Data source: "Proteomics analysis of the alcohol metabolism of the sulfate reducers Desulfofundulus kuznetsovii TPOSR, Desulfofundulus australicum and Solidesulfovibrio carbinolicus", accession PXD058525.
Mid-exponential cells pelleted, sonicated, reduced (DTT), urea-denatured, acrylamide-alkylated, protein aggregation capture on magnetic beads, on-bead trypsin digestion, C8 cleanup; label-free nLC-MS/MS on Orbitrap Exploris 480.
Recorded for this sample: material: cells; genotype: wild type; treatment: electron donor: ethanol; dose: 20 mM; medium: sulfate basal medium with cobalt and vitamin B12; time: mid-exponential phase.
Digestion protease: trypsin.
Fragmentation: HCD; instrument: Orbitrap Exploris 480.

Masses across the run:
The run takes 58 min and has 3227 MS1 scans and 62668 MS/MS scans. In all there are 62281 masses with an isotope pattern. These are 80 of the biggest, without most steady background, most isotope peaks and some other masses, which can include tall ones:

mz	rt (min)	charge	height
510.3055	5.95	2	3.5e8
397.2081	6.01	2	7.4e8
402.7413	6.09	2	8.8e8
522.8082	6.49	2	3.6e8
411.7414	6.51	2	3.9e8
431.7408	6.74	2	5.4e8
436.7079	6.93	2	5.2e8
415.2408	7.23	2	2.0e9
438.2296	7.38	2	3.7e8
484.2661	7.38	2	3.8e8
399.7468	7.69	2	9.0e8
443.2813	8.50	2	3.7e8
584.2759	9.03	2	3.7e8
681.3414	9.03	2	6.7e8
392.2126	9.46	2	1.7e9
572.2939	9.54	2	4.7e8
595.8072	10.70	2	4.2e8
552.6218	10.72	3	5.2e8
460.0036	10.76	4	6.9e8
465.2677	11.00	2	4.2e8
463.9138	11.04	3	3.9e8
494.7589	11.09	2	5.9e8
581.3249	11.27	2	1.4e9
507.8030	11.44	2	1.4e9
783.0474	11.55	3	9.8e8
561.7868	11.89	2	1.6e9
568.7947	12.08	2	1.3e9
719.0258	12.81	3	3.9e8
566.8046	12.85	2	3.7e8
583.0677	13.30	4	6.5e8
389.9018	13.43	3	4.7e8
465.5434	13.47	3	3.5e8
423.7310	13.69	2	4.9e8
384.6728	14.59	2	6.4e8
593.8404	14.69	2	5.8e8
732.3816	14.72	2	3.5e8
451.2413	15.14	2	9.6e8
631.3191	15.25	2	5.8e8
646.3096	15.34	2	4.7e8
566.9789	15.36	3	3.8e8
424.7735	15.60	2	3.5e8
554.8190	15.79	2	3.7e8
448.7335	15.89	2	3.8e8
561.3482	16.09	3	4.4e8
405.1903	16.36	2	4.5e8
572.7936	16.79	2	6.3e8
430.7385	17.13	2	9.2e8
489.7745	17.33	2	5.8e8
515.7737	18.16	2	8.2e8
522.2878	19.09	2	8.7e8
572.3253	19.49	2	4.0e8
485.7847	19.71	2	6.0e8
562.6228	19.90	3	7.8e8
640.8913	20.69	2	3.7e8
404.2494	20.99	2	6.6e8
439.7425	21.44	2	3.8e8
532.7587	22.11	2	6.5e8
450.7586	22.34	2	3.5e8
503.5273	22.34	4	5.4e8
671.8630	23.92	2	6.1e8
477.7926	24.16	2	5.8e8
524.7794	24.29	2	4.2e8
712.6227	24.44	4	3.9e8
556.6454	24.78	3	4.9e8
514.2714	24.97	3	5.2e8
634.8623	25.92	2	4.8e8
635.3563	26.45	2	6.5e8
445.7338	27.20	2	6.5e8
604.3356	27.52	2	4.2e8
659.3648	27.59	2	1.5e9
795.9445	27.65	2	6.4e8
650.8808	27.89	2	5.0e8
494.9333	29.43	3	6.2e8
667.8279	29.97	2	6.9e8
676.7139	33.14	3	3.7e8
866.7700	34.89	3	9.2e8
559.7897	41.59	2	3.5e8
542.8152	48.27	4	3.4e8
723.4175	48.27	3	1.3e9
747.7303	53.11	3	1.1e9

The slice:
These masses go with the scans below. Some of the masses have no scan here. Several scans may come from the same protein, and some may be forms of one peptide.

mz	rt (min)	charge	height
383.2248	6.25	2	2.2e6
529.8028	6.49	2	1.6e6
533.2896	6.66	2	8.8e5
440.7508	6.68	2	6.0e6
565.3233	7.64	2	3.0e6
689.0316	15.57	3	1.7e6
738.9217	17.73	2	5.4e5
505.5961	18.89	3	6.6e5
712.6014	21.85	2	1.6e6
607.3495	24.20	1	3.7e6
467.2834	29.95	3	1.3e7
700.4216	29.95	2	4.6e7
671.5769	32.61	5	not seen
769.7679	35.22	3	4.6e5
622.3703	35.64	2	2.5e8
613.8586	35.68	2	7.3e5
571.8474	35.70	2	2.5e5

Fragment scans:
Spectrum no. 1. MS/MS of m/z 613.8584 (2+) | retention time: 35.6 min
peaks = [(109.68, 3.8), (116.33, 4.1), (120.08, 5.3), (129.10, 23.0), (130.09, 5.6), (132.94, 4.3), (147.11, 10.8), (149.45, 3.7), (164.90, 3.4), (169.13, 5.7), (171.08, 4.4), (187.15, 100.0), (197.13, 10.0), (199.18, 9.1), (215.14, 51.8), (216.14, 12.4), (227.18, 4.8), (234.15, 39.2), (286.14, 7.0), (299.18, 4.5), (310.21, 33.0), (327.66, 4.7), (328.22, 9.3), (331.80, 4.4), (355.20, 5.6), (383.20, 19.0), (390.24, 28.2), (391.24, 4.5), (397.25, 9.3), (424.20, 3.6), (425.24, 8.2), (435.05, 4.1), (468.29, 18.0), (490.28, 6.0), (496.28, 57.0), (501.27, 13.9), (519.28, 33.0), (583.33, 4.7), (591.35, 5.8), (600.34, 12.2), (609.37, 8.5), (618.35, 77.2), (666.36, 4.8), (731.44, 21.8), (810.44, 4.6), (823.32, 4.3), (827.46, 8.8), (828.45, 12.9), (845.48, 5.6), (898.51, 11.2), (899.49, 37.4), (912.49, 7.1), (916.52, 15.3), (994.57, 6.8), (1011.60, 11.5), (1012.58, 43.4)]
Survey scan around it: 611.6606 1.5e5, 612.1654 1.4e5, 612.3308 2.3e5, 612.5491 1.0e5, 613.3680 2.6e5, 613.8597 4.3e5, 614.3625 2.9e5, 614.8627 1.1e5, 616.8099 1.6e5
Peak identities: 147.11 is y1, 234.15 is y2, 390.24 is y4, 519.28 is y5, 618.35 is y6, 731.44 is y7, 828.45 is y8, 899.49 is y9, 1012.58 is y10, 215.14 is b2, 328.22 is b3, 496.28 is b5, 609.37 is b6, 129.10 is y1-18, 130.09 is y1-17, 216.14 is y2-18, 501.27 is y5-18, 600.34 is y6-18, 810.44 is y8-18, 994.57 is y10-18, 197.13 is b2-18, 310.21 is b3-18, 591.35 is b6-18, 187.15 is a2, 468.29 is a5, 199.18 is internal LL-28, 227.18 is internal LL, 286.14 is internal VEG
Sequence: TLLAN[-17.0265]LVEGVSK
ID confidence: favoured
From: Large ribosomal subunit protein uL6 (rplF, A0A4P6HSQ8, Solidesulfovibrio carbinolicus), if the peptide is right

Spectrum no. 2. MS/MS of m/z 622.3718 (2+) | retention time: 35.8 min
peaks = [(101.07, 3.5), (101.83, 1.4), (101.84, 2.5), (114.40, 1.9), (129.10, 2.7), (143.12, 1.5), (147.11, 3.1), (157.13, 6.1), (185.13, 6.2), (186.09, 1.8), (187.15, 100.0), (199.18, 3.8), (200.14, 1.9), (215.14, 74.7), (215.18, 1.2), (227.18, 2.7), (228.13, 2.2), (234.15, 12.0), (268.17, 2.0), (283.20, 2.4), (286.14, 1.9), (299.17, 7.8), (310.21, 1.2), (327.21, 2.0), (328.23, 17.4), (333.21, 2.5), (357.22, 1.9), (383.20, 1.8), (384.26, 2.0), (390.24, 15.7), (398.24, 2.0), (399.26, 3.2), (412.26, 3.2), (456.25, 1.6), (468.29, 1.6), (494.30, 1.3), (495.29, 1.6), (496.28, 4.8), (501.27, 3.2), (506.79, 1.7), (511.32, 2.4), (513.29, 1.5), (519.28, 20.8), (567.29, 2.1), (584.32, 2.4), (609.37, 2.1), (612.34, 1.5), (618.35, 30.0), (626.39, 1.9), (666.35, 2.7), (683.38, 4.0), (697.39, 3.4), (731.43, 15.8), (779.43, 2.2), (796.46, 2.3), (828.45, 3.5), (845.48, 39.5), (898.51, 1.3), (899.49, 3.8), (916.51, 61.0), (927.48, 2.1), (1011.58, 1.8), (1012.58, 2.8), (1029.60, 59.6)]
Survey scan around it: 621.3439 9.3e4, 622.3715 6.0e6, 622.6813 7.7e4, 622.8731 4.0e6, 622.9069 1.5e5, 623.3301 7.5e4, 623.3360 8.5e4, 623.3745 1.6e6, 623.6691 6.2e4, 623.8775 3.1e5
Peak identities: 147.11 is y1, 234.15 is y2, 333.21 is y3, 390.24 is y4, 519.28 is y5, 618.35 is y6, 731.43 is y7, 845.48 is y8, 916.51 is y9, 1029.60 is y10, 215.14 is b2, 328.23 is b3, 399.26 is b4, 626.39 is b6, 129.10 is y1-18, 501.27 is y5-18, 357.22 is y7-18(2+), 828.45 is y8-17, 898.51 is y9-18, 899.49 is y9-17, 1011.58 is y10-18, 1012.58 is y10-17, 506.79 is y10-17(2+), 310.21 is b3-18, 495.29 is b5-18, 496.28 is b5-17, 609.37 is b6-17, 187.15 is a2, 157.13 is internal LA-28, 185.13 is internal LA, 186.09 is internal AN, 199.18 is internal LL-28, 200.14 is internal NL-28, 227.18 is internal LL, 228.13 is internal NL, 286.14 is internal VEG, 299.17 is internal LAN, 327.21 is internal NLV, 398.24 is internal ANLV, 412.26 is internal LLAN, 456.25 is internal NLVE
Sequence: TLLANLVEGVSK
ID confidence: secure
From: Large ribosomal subunit protein uL6 (rplF, A0A4P6HSQ8, Solidesulfovibrio carbinolicus)

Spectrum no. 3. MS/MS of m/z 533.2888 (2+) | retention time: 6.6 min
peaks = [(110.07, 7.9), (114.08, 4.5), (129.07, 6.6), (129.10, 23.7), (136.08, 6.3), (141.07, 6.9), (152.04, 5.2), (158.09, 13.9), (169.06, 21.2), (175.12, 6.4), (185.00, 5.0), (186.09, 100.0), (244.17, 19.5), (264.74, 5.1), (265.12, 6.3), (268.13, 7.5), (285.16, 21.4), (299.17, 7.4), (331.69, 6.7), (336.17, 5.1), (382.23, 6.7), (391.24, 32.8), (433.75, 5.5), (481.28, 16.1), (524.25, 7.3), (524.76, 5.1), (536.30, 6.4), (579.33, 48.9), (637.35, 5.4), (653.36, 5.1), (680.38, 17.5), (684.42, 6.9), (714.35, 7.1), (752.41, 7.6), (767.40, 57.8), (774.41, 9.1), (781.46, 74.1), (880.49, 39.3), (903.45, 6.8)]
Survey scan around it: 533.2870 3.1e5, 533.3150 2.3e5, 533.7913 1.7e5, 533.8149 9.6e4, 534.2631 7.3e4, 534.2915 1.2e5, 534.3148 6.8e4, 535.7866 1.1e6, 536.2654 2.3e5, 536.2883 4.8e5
Peak identities: 244.17 is y2, 579.33 is y5, 680.38 is y6, 767.40 is y7, 880.49 is y8, 186.09 is b2, 299.17 is b3, 129.10 is y1-18, 331.69 is y6-18(2+), 169.06 is b2-17, 158.09 is a2, 336.17 is internal PTH, 110.07 is Imm-H
Sequence: GQLSTPTHPK
ID confidence: probable
From: Large ribosomal subunit protein uL6 (rplF, A0A4P6HSQ8, Solidesulfovibrio carbinolicus)

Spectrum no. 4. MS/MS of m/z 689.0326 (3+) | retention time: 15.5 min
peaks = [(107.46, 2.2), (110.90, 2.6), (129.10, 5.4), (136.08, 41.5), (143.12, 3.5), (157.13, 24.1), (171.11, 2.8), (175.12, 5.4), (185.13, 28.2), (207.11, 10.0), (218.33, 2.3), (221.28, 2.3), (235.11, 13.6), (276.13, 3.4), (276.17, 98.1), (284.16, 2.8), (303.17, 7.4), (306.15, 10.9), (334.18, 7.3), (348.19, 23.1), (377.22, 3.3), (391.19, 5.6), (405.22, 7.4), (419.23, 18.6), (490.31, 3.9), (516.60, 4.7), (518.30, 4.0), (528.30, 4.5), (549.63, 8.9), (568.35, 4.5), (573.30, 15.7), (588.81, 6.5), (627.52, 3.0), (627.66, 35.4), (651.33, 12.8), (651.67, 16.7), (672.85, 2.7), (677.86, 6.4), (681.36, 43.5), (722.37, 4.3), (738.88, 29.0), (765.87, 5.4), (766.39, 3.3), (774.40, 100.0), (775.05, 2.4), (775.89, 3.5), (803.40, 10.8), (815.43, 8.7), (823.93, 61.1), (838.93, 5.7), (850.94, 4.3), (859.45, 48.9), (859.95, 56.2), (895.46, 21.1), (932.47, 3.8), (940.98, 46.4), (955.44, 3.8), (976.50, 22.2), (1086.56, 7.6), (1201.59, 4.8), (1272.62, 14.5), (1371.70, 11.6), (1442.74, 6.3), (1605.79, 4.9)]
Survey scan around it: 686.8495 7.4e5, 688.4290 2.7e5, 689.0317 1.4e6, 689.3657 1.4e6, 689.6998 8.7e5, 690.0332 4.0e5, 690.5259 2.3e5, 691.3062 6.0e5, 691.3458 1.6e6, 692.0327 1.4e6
Peak identities: 175.12 is y1, 276.17 is y2, 391.19 is y3, 588.81 is y10(2+), 681.36 is y12(2+), 738.88 is y13(2+), 774.40 is y14(2+), 823.93 is y15(2+), 859.45 is y16(2+), 573.30 is y16(3+), 940.98 is y17(2+), 627.66 is y17(3+), 976.50 is y18(2+), 651.33 is y18(3+), 185.13 is b2, 348.19 is b3, 419.23 is b4, 518.30 is b5, 895.46 is b17(2+), 672.85 is y12-17(2+), 765.87 is y14-17(2+), 850.94 is y16-17(2+), 932.47 is y17-17(2+), 157.13 is a2, 490.31 is a5, 143.12 is internal AV-28, 171.11 is internal AV, 207.11 is internal AY-28, 235.11 is internal AY, 306.15 is internal AYA, 334.18 is internal YAV, 405.22 is internal AYAV, 136.08 is Imm-Y, 651.67 is y18(3+)+i, 859.95 is y16(2+)+i
Sequence: IAYAVADGKVQVSRTDDTR
ID confidence: secure
From: Large ribosomal subunit protein uL6 (rplF, A0A4P6HSQ8, Solidesulfovibrio carbinolicus)

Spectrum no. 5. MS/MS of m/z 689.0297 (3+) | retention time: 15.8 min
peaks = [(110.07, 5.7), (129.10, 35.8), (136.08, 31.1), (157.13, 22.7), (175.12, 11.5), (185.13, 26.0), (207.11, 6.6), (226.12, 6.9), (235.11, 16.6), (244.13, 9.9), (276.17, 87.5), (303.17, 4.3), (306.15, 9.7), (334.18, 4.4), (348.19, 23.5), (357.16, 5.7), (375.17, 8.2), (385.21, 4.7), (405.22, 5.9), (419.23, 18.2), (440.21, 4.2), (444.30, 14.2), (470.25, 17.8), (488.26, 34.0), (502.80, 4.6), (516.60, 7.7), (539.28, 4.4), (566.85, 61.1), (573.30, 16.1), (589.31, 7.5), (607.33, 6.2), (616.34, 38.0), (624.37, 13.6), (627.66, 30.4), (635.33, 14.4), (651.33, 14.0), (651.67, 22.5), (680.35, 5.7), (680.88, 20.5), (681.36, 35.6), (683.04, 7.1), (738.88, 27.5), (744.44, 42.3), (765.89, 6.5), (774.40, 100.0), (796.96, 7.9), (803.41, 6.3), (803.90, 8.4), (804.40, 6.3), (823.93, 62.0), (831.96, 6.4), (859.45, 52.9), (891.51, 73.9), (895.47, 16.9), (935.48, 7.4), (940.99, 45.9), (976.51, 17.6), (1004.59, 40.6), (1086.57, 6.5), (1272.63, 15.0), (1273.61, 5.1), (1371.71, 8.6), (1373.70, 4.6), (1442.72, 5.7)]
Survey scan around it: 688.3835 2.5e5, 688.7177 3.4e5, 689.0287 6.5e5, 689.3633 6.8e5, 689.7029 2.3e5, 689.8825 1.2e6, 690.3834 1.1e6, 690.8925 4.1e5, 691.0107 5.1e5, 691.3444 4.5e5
Same precursor as scan 4 and at about the same time. Recurring here: that scan's y14(2+), y15(2+), y16(2+), y16(3+), y17(2+), y17(3+), y18(2+) and y18(3+).
Peak identities: 175.12 is y1, 276.17 is y2, 539.28 is y9(2+), 681.36 is y12(2+), 738.88 is y13(2+), 774.40 is y14(2+), 823.93 is y15(2+), 859.45 is y16(2+), 573.30 is y16(3+), 940.99 is y17(2+), 627.66 is y17(3+), 976.51 is y18(2+), 651.33 is y18(3+), 185.13 is b2, 348.19 is b3, 419.23 is b4, 895.47 is b17(2+), 765.89 is y14-17(2+), 157.13 is a2, 207.11 is internal AY-28, 235.11 is internal AY, 306.15 is internal AYA, 334.18 is internal YAV, 405.22 is internal AYAV, 136.08 is Imm-Y, 651.67 is y18(3+)+i
Sequence: IAYAVADGKVQVSRTDDTR
ID confidence: secure
From: Large ribosomal subunit protein uL6 (rplF, A0A4P6HSQ8, Solidesulfovibrio carbinolicus)

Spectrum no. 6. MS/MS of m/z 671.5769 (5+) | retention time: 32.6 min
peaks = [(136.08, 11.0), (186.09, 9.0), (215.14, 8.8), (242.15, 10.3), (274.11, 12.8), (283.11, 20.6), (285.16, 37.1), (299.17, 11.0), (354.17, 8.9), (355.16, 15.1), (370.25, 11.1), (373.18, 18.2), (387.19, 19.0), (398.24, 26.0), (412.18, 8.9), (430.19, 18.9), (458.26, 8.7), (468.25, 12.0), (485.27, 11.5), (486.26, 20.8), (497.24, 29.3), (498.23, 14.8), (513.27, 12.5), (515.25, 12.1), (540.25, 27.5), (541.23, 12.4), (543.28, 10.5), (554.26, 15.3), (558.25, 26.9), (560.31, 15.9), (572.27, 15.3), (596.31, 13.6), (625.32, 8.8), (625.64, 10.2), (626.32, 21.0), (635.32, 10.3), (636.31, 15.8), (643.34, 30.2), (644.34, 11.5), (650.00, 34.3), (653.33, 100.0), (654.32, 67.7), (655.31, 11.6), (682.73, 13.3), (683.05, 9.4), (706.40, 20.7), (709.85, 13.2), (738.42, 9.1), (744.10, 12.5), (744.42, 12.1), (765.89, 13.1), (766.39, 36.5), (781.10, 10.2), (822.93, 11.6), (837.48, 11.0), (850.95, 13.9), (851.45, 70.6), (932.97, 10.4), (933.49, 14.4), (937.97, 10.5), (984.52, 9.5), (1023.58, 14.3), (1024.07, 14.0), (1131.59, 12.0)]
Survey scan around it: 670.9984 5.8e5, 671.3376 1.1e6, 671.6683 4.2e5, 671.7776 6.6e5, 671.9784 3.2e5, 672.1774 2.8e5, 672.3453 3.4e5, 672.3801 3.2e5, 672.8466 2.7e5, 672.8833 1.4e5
Peak identities: 738.42 is y14(2+), 837.48 is y16(2+), 1023.58 is y20(2+), 682.73 is y20(3+), 706.40 is y21(3+), 744.10 is y22(3+), 485.27 is b4, 354.17 is b3-18, 1024.07 is b21-17(2+), 215.14 is a2
Sequence: EIELPAGVSVELASDAVVVKGPKGQLSTPTHPK
ID confidence: uncertain
From: Large ribosomal subunit protein uL6 (rplF, A0A4P6HSQ8, Solidesulfovibrio carbinolicus), if the peptide is right

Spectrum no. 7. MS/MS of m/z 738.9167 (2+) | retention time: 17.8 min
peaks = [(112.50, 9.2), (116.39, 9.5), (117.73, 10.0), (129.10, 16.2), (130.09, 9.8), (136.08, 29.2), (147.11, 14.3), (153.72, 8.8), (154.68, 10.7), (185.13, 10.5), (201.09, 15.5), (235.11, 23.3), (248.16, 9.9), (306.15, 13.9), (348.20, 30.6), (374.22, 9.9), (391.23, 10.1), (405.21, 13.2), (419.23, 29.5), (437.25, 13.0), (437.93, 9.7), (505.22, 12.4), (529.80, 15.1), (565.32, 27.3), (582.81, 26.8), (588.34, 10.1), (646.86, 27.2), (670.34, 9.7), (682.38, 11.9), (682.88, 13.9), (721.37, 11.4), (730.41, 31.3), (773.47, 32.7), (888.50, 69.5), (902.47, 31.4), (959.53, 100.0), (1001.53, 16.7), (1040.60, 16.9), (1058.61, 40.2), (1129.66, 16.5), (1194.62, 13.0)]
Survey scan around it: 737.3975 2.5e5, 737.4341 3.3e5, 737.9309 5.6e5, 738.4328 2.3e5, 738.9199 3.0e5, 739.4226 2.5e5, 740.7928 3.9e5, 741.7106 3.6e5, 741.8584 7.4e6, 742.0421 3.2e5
Compared with scan 5, this peptide measures about 588.25 Da lighter. Recurring here: scan 5's b2, b3 and b4. Moved by the same mass, divided by the ion's charge: that scan's y15(2+) to 529.80 (y10(2+) here), y16(2+) to 565.32 (y11(2+) here), y17(2+) to 646.86 (y12(2+) here), y18(2+) to 682.38 (y13(2+) here).
Peak identities: 773.47 is y7, 888.50 is y8, 959.53 is y9, 1058.61 is y10, 529.80 is y10(2+), 565.32 is y11(2+), 646.86 is y12(2+), 682.38 is y13(2+), 185.13 is b2, 348.20 is b3, 419.23 is b4, 1040.60 is y10-18, 730.41 is prec-17(2+), 235.11 is internal AY, 306.15 is internal AYA, 405.21 is internal AYAV, 136.08 is Imm-Y, 682.88 is y13(2+)+i
Sequence: IAYAVADGKVQVSR
ID confidence: secure
From: Large ribosomal subunit protein uL6 (rplF, A0A4P6HSQ8, Solidesulfovibrio carbinolicus)

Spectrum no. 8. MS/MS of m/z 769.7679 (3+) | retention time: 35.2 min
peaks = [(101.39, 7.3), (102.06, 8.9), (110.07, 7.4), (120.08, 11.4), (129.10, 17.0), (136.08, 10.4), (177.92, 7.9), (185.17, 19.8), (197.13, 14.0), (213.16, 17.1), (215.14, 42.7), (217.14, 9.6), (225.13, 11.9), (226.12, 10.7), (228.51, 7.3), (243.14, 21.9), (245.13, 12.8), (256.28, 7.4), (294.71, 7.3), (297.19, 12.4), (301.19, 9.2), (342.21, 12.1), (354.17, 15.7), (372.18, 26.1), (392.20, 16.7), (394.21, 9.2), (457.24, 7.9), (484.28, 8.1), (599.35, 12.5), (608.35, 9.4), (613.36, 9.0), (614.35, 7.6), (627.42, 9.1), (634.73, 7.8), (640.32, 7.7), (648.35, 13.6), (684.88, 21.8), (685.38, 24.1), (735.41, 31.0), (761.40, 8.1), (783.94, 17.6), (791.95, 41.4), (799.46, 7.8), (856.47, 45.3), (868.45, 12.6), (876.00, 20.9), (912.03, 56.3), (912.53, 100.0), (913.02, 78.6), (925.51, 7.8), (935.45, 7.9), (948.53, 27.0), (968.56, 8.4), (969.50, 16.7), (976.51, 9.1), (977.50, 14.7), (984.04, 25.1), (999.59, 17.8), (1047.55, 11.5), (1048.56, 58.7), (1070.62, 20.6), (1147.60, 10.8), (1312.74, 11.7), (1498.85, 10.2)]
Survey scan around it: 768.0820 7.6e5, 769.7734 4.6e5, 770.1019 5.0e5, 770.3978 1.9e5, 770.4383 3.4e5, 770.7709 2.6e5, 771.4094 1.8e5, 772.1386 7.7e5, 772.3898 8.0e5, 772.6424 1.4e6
Peak identities: 301.19 is y3, 215.14 is y4(2+), 627.42 is y6, 999.59 is y10, 1070.62 is y11, 1312.74 is y13, 1498.85 is y15, 799.46 is y16(2+), 912.03 is y19(2+), 968.56 is y20(2+), 243.14 is b2, 372.18 is b3, 129.10 is y1-18, 225.13 is b2-18, 354.17 is b3-18, 102.06 is a1, 342.21 is internal VEL, 912.53 is y19(2+)+i
Sequence: EIELPAGVSVELASDAVVVKGPK
ID confidence: secure
From: Large ribosomal subunit protein uL6 (rplF, A0A4P6HSQ8, Solidesulfovibrio carbinolicus)

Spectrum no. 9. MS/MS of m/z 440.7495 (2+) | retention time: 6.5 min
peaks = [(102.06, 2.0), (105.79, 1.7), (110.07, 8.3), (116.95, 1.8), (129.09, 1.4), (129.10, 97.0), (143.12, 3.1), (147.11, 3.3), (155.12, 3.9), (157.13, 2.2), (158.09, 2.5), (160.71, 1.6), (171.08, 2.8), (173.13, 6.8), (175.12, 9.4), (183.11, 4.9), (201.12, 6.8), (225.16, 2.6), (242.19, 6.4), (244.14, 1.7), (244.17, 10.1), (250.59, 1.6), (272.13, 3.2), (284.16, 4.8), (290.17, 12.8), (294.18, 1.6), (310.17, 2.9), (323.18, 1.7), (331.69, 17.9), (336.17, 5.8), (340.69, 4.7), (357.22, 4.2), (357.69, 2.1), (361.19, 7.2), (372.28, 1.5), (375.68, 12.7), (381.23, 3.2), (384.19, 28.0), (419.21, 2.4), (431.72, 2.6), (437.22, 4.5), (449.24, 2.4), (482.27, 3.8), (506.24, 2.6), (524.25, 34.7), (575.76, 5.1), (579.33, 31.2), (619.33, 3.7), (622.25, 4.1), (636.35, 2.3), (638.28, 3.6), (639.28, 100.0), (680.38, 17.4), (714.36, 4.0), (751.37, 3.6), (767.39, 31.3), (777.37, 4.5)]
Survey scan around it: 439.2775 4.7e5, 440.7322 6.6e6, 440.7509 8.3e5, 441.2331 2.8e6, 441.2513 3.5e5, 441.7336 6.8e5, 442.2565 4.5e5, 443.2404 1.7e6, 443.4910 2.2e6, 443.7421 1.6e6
Compared with scan 3, the neutral mass is about 185.08 Da lighter. The two peak together, so the shorter may have broken off the longer in the ion source. The peaks in common include that scan's y2, y5 and y6.
Peak identities: 147.11 is y1, 244.17 is y2, 381.23 is y3, 482.27 is y4, 579.33 is y5, 290.17 is y5(2+), 680.38 is y6, 340.69 is y6(2+), 201.12 is b2, 129.10 is y1-18, 331.69 is y6-18(2+), 183.11 is b2-18, 284.16 is b3-18, 619.33 is b6-18, 310.17 is b6-18(2+), 173.13 is a2, 336.17 is internal PTH, 437.22 is internal TPTH, 110.07 is Imm-H
Sequence: LSTPTHPK
ID confidence: secure
From: Large ribosomal subunit protein uL6 (rplF, A0A4P6HSQ8, Solidesulfovibrio carbinolicus)

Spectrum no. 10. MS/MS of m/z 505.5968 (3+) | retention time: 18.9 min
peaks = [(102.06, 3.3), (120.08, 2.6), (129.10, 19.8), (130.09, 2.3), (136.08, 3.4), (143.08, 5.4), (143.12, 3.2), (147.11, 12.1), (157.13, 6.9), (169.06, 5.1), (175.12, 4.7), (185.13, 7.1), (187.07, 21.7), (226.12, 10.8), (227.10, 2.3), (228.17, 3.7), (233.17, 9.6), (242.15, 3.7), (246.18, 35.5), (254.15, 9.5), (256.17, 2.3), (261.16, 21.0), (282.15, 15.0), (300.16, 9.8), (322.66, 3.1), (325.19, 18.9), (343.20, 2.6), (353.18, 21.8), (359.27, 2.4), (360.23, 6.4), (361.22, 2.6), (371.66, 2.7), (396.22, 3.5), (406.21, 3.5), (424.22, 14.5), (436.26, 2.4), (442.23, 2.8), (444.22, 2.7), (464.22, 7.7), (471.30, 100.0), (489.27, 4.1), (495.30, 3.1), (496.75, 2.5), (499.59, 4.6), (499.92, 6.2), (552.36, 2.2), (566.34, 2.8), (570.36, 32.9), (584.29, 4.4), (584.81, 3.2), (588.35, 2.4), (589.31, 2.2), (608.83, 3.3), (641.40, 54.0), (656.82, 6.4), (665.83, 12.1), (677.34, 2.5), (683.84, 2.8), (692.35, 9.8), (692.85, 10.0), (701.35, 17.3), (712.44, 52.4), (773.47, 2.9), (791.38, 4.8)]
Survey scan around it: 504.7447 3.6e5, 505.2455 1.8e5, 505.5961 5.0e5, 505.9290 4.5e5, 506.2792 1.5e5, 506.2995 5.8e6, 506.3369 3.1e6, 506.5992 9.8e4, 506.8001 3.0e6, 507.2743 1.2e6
Relative to scan 7, the neutral mass is about 37.95 Da heavier. Recurring here: that scan's b2 and y7. Moved by the same mass, divided by the ion's charge: scan 7's y11(2+) to 584.29, y12(2+) to 665.83, y13(2+) to 701.35.
Peak identities: 175.12 is y1, 361.22 is y3, 588.35 is y5, 773.47 is y7, 584.29 is y11(2+), 665.83 is y12(2+), 444.22 is y12(3+), 701.35 is y13(2+), 185.13 is b2, 464.22 is b9(2+), 656.82 is y12-18(2+), 692.35 is y13-18(2+), 157.13 is a2, 499.59 is prec-18(3+), 499.92 is prec-17(3+), 136.08 is Imm-Y, 692.85 is y13-18(2+)+i
Sequence: IAYAVADGKVQVSR + a calcium ion in place of two protons (+37.947 Da) (site open)
ID confidence: favoured
From: Large ribosomal subunit protein uL6 (rplF, A0A4P6HSQ8, Solidesulfovibrio carbinolicus), if the peptide is right

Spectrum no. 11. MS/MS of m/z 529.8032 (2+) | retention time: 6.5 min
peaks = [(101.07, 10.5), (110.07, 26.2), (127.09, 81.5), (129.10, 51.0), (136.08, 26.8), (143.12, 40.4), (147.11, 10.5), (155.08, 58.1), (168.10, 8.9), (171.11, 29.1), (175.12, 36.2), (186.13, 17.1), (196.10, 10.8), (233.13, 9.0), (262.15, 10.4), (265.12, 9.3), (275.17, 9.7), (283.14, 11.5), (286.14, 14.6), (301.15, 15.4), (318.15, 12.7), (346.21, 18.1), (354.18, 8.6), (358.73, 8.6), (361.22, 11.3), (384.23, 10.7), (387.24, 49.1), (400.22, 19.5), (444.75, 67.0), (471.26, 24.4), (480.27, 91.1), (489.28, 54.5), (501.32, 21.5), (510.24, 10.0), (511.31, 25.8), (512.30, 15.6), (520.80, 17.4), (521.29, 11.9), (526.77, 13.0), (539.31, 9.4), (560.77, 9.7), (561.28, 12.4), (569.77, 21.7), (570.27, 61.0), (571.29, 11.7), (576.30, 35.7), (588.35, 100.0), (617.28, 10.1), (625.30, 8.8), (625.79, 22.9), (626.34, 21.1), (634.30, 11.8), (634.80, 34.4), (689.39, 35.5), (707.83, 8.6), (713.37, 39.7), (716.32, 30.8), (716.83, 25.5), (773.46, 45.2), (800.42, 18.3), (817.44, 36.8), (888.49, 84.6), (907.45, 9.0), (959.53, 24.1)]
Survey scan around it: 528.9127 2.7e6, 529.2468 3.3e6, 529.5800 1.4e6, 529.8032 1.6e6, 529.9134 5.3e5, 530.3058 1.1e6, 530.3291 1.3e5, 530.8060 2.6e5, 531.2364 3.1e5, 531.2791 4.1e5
Against scan 7, this peptide measures about 418.23 Da lighter. The peaks in common include that scan's y7, y8 and y9.
Peak identities: 175.12 is y1, 262.15 is y2, 361.22 is y3, 489.28 is y4, 588.35 is y5, 358.73 is y6(2+), 773.46 is y7, 387.24 is y7(2+), 888.49 is y8, 444.75 is y8(2+), 959.53 is y9, 480.27 is y9(2+), 171.11 is b2, 286.14 is b3, 471.26 is b5, 143.12 is a2, 520.80 is prec-18(2+), 521.29 is prec-17(2+), 186.13 is internal GK, 301.15 is internal DGK, 400.22 is internal DGKV, 101.07 is Imm-Q
Sequence: VADGKVQVSR
ID confidence: secure
From: Large ribosomal subunit protein uL6 (rplF, A0A4P6HSQ8, Solidesulfovibrio carbinolicus)

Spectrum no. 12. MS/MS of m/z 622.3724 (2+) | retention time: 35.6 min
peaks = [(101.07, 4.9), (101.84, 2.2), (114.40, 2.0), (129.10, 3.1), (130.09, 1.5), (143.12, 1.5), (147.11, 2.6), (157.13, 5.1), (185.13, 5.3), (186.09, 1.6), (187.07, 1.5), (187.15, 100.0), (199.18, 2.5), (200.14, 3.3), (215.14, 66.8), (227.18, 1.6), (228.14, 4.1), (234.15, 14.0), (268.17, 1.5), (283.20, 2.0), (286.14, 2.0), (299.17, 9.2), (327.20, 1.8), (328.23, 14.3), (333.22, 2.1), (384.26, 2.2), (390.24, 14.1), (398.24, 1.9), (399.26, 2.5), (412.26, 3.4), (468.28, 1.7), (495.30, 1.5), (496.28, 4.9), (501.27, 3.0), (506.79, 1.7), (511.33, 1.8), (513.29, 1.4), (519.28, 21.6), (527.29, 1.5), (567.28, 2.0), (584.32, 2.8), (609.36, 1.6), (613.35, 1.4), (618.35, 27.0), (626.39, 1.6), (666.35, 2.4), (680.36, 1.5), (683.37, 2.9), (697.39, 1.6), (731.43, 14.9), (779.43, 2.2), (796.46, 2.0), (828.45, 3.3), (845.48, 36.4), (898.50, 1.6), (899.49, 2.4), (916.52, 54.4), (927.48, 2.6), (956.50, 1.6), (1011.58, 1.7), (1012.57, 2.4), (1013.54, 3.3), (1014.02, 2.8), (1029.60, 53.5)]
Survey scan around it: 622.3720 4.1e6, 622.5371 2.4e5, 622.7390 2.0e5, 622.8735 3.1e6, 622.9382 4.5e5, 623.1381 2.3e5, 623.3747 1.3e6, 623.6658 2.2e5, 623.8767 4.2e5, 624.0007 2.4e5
The same precursor as scan 2 and at about the same time. Recurring here: that scan's y3, y4, y5, y6, y7, y8, y9 and y10.
Peak identities: 147.11 is y1, 234.15 is y2, 333.22 is y3, 390.24 is y4, 519.28 is y5, 618.35 is y6, 731.43 is y7, 845.48 is y8, 916.52 is y9, 1029.60 is y10, 215.14 is b2, 328.23 is b3, 399.26 is b4, 626.39 is b6, 129.10 is y1-18, 130.09 is y1-17, 501.27 is y5-18, 828.45 is y8-17, 898.50 is y9-18, 899.49 is y9-17, 1011.58 is y10-18, 1012.57 is y10-17, 506.79 is y10-17(2+), 495.30 is b5-18, 496.28 is b5-17, 609.36 is b6-17, 187.15 is a2, 157.13 is internal LA-28, 185.13 is internal LA, 186.09 is internal AN, 187.07 is internal EG, 199.18 is internal LL-28, 200.14 is internal NL-28, 227.18 is internal LL, 228.14 is internal NL, 286.14 is internal VEG, 299.17 is internal LAN, 327.20 is internal NLV, 398.24 is internal ANLV, 412.26 is internal LLAN
Sequence: TLLANLVEGVSK
ID confidence: secure
From: Large ribosomal subunit protein uL6 (rplF, A0A4P6HSQ8, Solidesulfovibrio carbinolicus)

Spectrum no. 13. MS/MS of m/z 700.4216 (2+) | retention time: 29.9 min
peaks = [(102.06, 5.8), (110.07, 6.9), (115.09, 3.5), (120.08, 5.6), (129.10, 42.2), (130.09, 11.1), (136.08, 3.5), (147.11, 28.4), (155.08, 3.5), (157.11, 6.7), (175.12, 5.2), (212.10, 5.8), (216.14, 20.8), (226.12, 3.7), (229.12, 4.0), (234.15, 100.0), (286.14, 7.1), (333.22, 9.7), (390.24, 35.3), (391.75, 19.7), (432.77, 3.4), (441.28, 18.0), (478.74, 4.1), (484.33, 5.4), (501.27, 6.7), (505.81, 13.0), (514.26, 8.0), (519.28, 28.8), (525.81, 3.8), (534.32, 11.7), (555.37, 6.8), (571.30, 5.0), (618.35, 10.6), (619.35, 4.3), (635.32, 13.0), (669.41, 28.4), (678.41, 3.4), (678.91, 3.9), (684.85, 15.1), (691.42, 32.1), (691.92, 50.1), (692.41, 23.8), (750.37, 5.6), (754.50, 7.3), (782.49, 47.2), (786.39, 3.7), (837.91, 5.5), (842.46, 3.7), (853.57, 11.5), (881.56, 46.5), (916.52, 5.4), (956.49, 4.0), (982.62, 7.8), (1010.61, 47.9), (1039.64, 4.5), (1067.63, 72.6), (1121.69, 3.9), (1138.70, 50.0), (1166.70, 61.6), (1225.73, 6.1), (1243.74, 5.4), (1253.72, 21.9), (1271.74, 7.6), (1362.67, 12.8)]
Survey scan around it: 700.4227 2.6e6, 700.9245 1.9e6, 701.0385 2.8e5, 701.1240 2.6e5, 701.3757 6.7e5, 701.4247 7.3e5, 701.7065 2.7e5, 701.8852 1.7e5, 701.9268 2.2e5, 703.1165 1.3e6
Against scan 12, this peptide measures about 156.10 Da heavier. Recurring here: scan 12's y1, y2, y3, y4, y5, y6 and y9. Shifted by that mass: scan 12's b3 to 484.33 (b4 here), b4 to 555.37 (b5 here), b6 to 782.49 (b7 here).
Peak identities: 147.11 is y1, 234.15 is y2, 333.22 is y3, 390.24 is y4, 519.28 is y5, 618.35 is y6, 916.52 is y9, 1243.74 is y12, 484.33 is b4, 555.37 is b5, 669.41 is b6, 782.49 is b7, 391.75 is b7(2+), 881.56 is b8, 441.28 is b8(2+), 1010.61 is b9, 505.81 is b9(2+), 1067.63 is b10, 534.32 is b10(2+), 1166.70 is b11, 1253.72 is b12, 129.10 is y1-18, 130.09 is y1-17, 216.14 is y2-18, 501.27 is y5-18, 1225.73 is y12-18, 432.77 is b8-17(2+), 525.81 is b10-17(2+), 754.50 is a7, 853.57 is a8, 982.62 is a9, 1039.64 is a10, 1138.70 is a11, 691.42 is prec-18(2+), 286.14 is internal VEG, 102.06 is Imm-E
Sequence: RTLLANLVEGVSK
ID confidence: secure
From: Large ribosomal subunit protein uL6 (rplF, A0A4P6HSQ8, Solidesulfovibrio carbinolicus)

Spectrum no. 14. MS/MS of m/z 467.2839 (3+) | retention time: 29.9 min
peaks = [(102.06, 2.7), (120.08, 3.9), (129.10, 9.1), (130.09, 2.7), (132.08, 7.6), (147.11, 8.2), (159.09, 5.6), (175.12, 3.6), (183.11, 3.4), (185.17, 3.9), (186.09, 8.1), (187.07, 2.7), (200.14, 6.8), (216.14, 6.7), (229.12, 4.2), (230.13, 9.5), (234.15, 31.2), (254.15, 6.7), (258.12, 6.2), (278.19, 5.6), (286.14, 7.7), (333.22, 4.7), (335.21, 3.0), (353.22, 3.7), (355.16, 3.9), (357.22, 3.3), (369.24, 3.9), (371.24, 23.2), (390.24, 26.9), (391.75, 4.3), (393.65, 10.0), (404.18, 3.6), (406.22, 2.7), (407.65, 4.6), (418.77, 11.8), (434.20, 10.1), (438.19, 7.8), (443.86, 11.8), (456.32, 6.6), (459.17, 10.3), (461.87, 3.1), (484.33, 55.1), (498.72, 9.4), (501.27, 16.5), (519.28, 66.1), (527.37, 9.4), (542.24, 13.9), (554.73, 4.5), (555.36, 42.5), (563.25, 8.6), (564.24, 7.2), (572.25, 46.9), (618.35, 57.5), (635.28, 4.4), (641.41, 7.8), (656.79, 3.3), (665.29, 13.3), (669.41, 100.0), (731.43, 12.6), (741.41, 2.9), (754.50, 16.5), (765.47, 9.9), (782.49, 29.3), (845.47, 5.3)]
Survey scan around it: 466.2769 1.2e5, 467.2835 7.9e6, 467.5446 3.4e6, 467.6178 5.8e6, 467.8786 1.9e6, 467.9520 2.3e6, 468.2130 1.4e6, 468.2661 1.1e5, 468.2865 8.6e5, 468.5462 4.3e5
The same neutral mass as scan 13, at another charge and at about the same time. Shared peaks include scan 13's b7, b7(2+), y1, y2, y3, y4, y5 and y6.
Peak identities: 147.11 is y1, 234.15 is y2, 333.22 is y3, 390.24 is y4, 519.28 is y5, 618.35 is y6, 731.43 is y7, 845.47 is y8, 371.24 is b3, 484.33 is b4, 555.36 is b5, 278.19 is b5(2+), 669.41 is b6, 335.21 is b6(2+), 782.49 is b7, 391.75 is b7(2+), 129.10 is y1-18, 130.09 is y1-17, 216.14 is y2-18, 501.27 is y5-18, 357.22 is y7-18(2+), 765.47 is b7-17, 527.37 is a5, 641.41 is a6, 754.50 is a7, 186.09 is internal AN, 187.07 is internal EG, 229.12 is internal VE, 286.14 is internal VEG, 102.06 is Imm-E
Sequence: RTLLANLVEGVSK
ID confidence: secure
From: Large ribosomal subunit protein uL6 (rplF, A0A4P6HSQ8, Solidesulfovibrio carbinolicus)

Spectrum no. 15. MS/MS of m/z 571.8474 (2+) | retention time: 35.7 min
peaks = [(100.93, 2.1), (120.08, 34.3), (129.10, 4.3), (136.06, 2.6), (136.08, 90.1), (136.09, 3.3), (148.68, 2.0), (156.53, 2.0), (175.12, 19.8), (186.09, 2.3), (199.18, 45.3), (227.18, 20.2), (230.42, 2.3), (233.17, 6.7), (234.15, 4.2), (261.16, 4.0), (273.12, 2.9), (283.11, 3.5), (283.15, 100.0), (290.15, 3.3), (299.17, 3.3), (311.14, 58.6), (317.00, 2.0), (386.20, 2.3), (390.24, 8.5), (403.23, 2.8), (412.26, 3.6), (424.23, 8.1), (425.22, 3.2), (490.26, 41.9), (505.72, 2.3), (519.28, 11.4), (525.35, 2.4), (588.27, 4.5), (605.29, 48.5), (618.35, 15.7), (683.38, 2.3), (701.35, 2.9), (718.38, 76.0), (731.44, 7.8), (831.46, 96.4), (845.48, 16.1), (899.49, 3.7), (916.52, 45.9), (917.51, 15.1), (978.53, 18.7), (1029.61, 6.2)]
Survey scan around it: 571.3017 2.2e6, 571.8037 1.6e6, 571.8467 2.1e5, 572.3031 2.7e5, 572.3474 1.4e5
Compared with scan 2, this peptide measures about 101.05 Da lighter. Shared peaks include scan 2's y2, y4, y5, y6, y7, y8, y9 and y10. Shifted by that mass: that scan's b3 to 227.18 (b2 here), b6 to 525.35 (b5 here).
Peak identities: 234.15 is y2, 390.24 is y4, 519.28 is y5, 618.35 is y6, 731.44 is y7, 845.48 is y8, 916.52 is y9, 1029.61 is y10, 227.18 is b2, 412.26 is b4, 525.35 is b5, 129.10 is y1-18, 899.49 is y9-17, 199.18 is a2, 299.17 is internal LAN
Sequence: LLANLVEGVSK
ID confidence: secure
From: Large ribosomal subunit protein uL6 (rplF, A0A4P6HSQ8, Solidesulfovibrio carbinolicus)

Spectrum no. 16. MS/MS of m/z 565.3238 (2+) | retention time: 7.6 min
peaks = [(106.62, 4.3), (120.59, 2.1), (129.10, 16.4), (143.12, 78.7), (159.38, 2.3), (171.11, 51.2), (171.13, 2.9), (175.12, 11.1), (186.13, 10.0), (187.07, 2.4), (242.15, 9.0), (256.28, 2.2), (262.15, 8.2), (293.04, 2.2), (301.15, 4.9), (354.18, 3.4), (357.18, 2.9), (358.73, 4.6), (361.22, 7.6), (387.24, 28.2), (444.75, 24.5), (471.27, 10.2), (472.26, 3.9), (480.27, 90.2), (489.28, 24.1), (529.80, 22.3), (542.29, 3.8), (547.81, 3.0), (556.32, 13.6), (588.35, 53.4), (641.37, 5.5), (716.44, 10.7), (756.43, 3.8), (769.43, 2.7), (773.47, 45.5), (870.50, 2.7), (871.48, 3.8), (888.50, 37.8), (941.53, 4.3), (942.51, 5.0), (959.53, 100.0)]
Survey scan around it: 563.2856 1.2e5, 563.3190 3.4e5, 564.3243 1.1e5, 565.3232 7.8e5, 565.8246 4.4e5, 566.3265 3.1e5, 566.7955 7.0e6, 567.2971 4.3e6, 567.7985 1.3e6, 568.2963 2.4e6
Against scan 11, the neutral mass is about 71.04 Da heavier. The peaks in common include that scan's y5, y6(2+), y7, y7(2+), y8, y8(2+), y9 and y9(2+). Shifted by that mass: that scan's b2 to 242.15 (b3 here), b3 to 357.18 (b4 here), b5 to 542.29 (b6 here).
Peak identities: 175.12 is y1, 262.15 is y2, 361.22 is y3, 489.28 is y4, 588.35 is y5, 716.44 is y6, 358.73 is y6(2+), 773.47 is y7, 387.24 is y7(2+), 888.50 is y8, 444.75 is y8(2+), 959.53 is y9, 480.27 is y9(2+), 529.80 is y10(2+), 171.11 is b2, 242.15 is b3, 357.18 is b4, 542.29 is b6, 641.37 is b7, 471.27 is y4-18, 472.26 is y4-17, 871.48 is y8-17, 942.51 is y9-17, 143.12 is a2, 556.32 is prec-18(2+), 186.13 is internal GK, 187.07 is internal AD, 301.15 is internal DGK
Sequence: AVADGKVQVSR
ID confidence: secure
From: Large ribosomal subunit protein uL6 (rplF, A0A4P6HSQ8, Solidesulfovibrio carbinolicus)

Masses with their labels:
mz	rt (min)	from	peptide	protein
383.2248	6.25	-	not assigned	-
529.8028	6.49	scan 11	VADGKVQVSR	rplF
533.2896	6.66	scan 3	GQLSTPTHPK	rplF
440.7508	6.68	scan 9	LSTPTHPK	rplF
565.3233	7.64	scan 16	AVADGKVQVSR	rplF
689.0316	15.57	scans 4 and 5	IAYAVADGKVQVSRTDDTR	rplF
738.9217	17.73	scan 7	IAYAVADGKVQVSR	rplF
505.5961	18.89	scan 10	IAYAVADGKVQVSR with a calcium ion in place of two protons (+37.947 Da); the site is not settled (uncertain)	rplF, if the peptide is right
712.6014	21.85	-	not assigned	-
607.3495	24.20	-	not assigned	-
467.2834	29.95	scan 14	RTLLANLVEGVSK	rplF
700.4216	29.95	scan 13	RTLLANLVEGVSK	rplF
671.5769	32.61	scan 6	EIELPAGVSVELASDAVVVKGPKGQLSTPTHPK (uncertain)	rplF, if the peptide is right
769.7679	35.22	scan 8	EIELPAGVSVELASDAVVVKGPK	rplF
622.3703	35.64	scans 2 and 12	TLLANLVEGVSK	rplF
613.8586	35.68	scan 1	TLLAN[-17.0265]LVEGVSK (uncertain)	rplF, if the peptide is right
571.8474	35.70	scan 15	LLANLVEGVSK	rplF

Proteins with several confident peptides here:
- Scans 2, 3, 4, 5, 7, 8, 9, 11, 12, 13, 14, 15 and 16: 10 peptides of Large ribosomal subunit protein uL6 (rplF, A0A4P6HSQ8, Solidesulfovibrio carbinolicus). These scans cover residues 8-59 and 69-81 of its 179 residues. Scans 1, 6 and 10 may belong here too.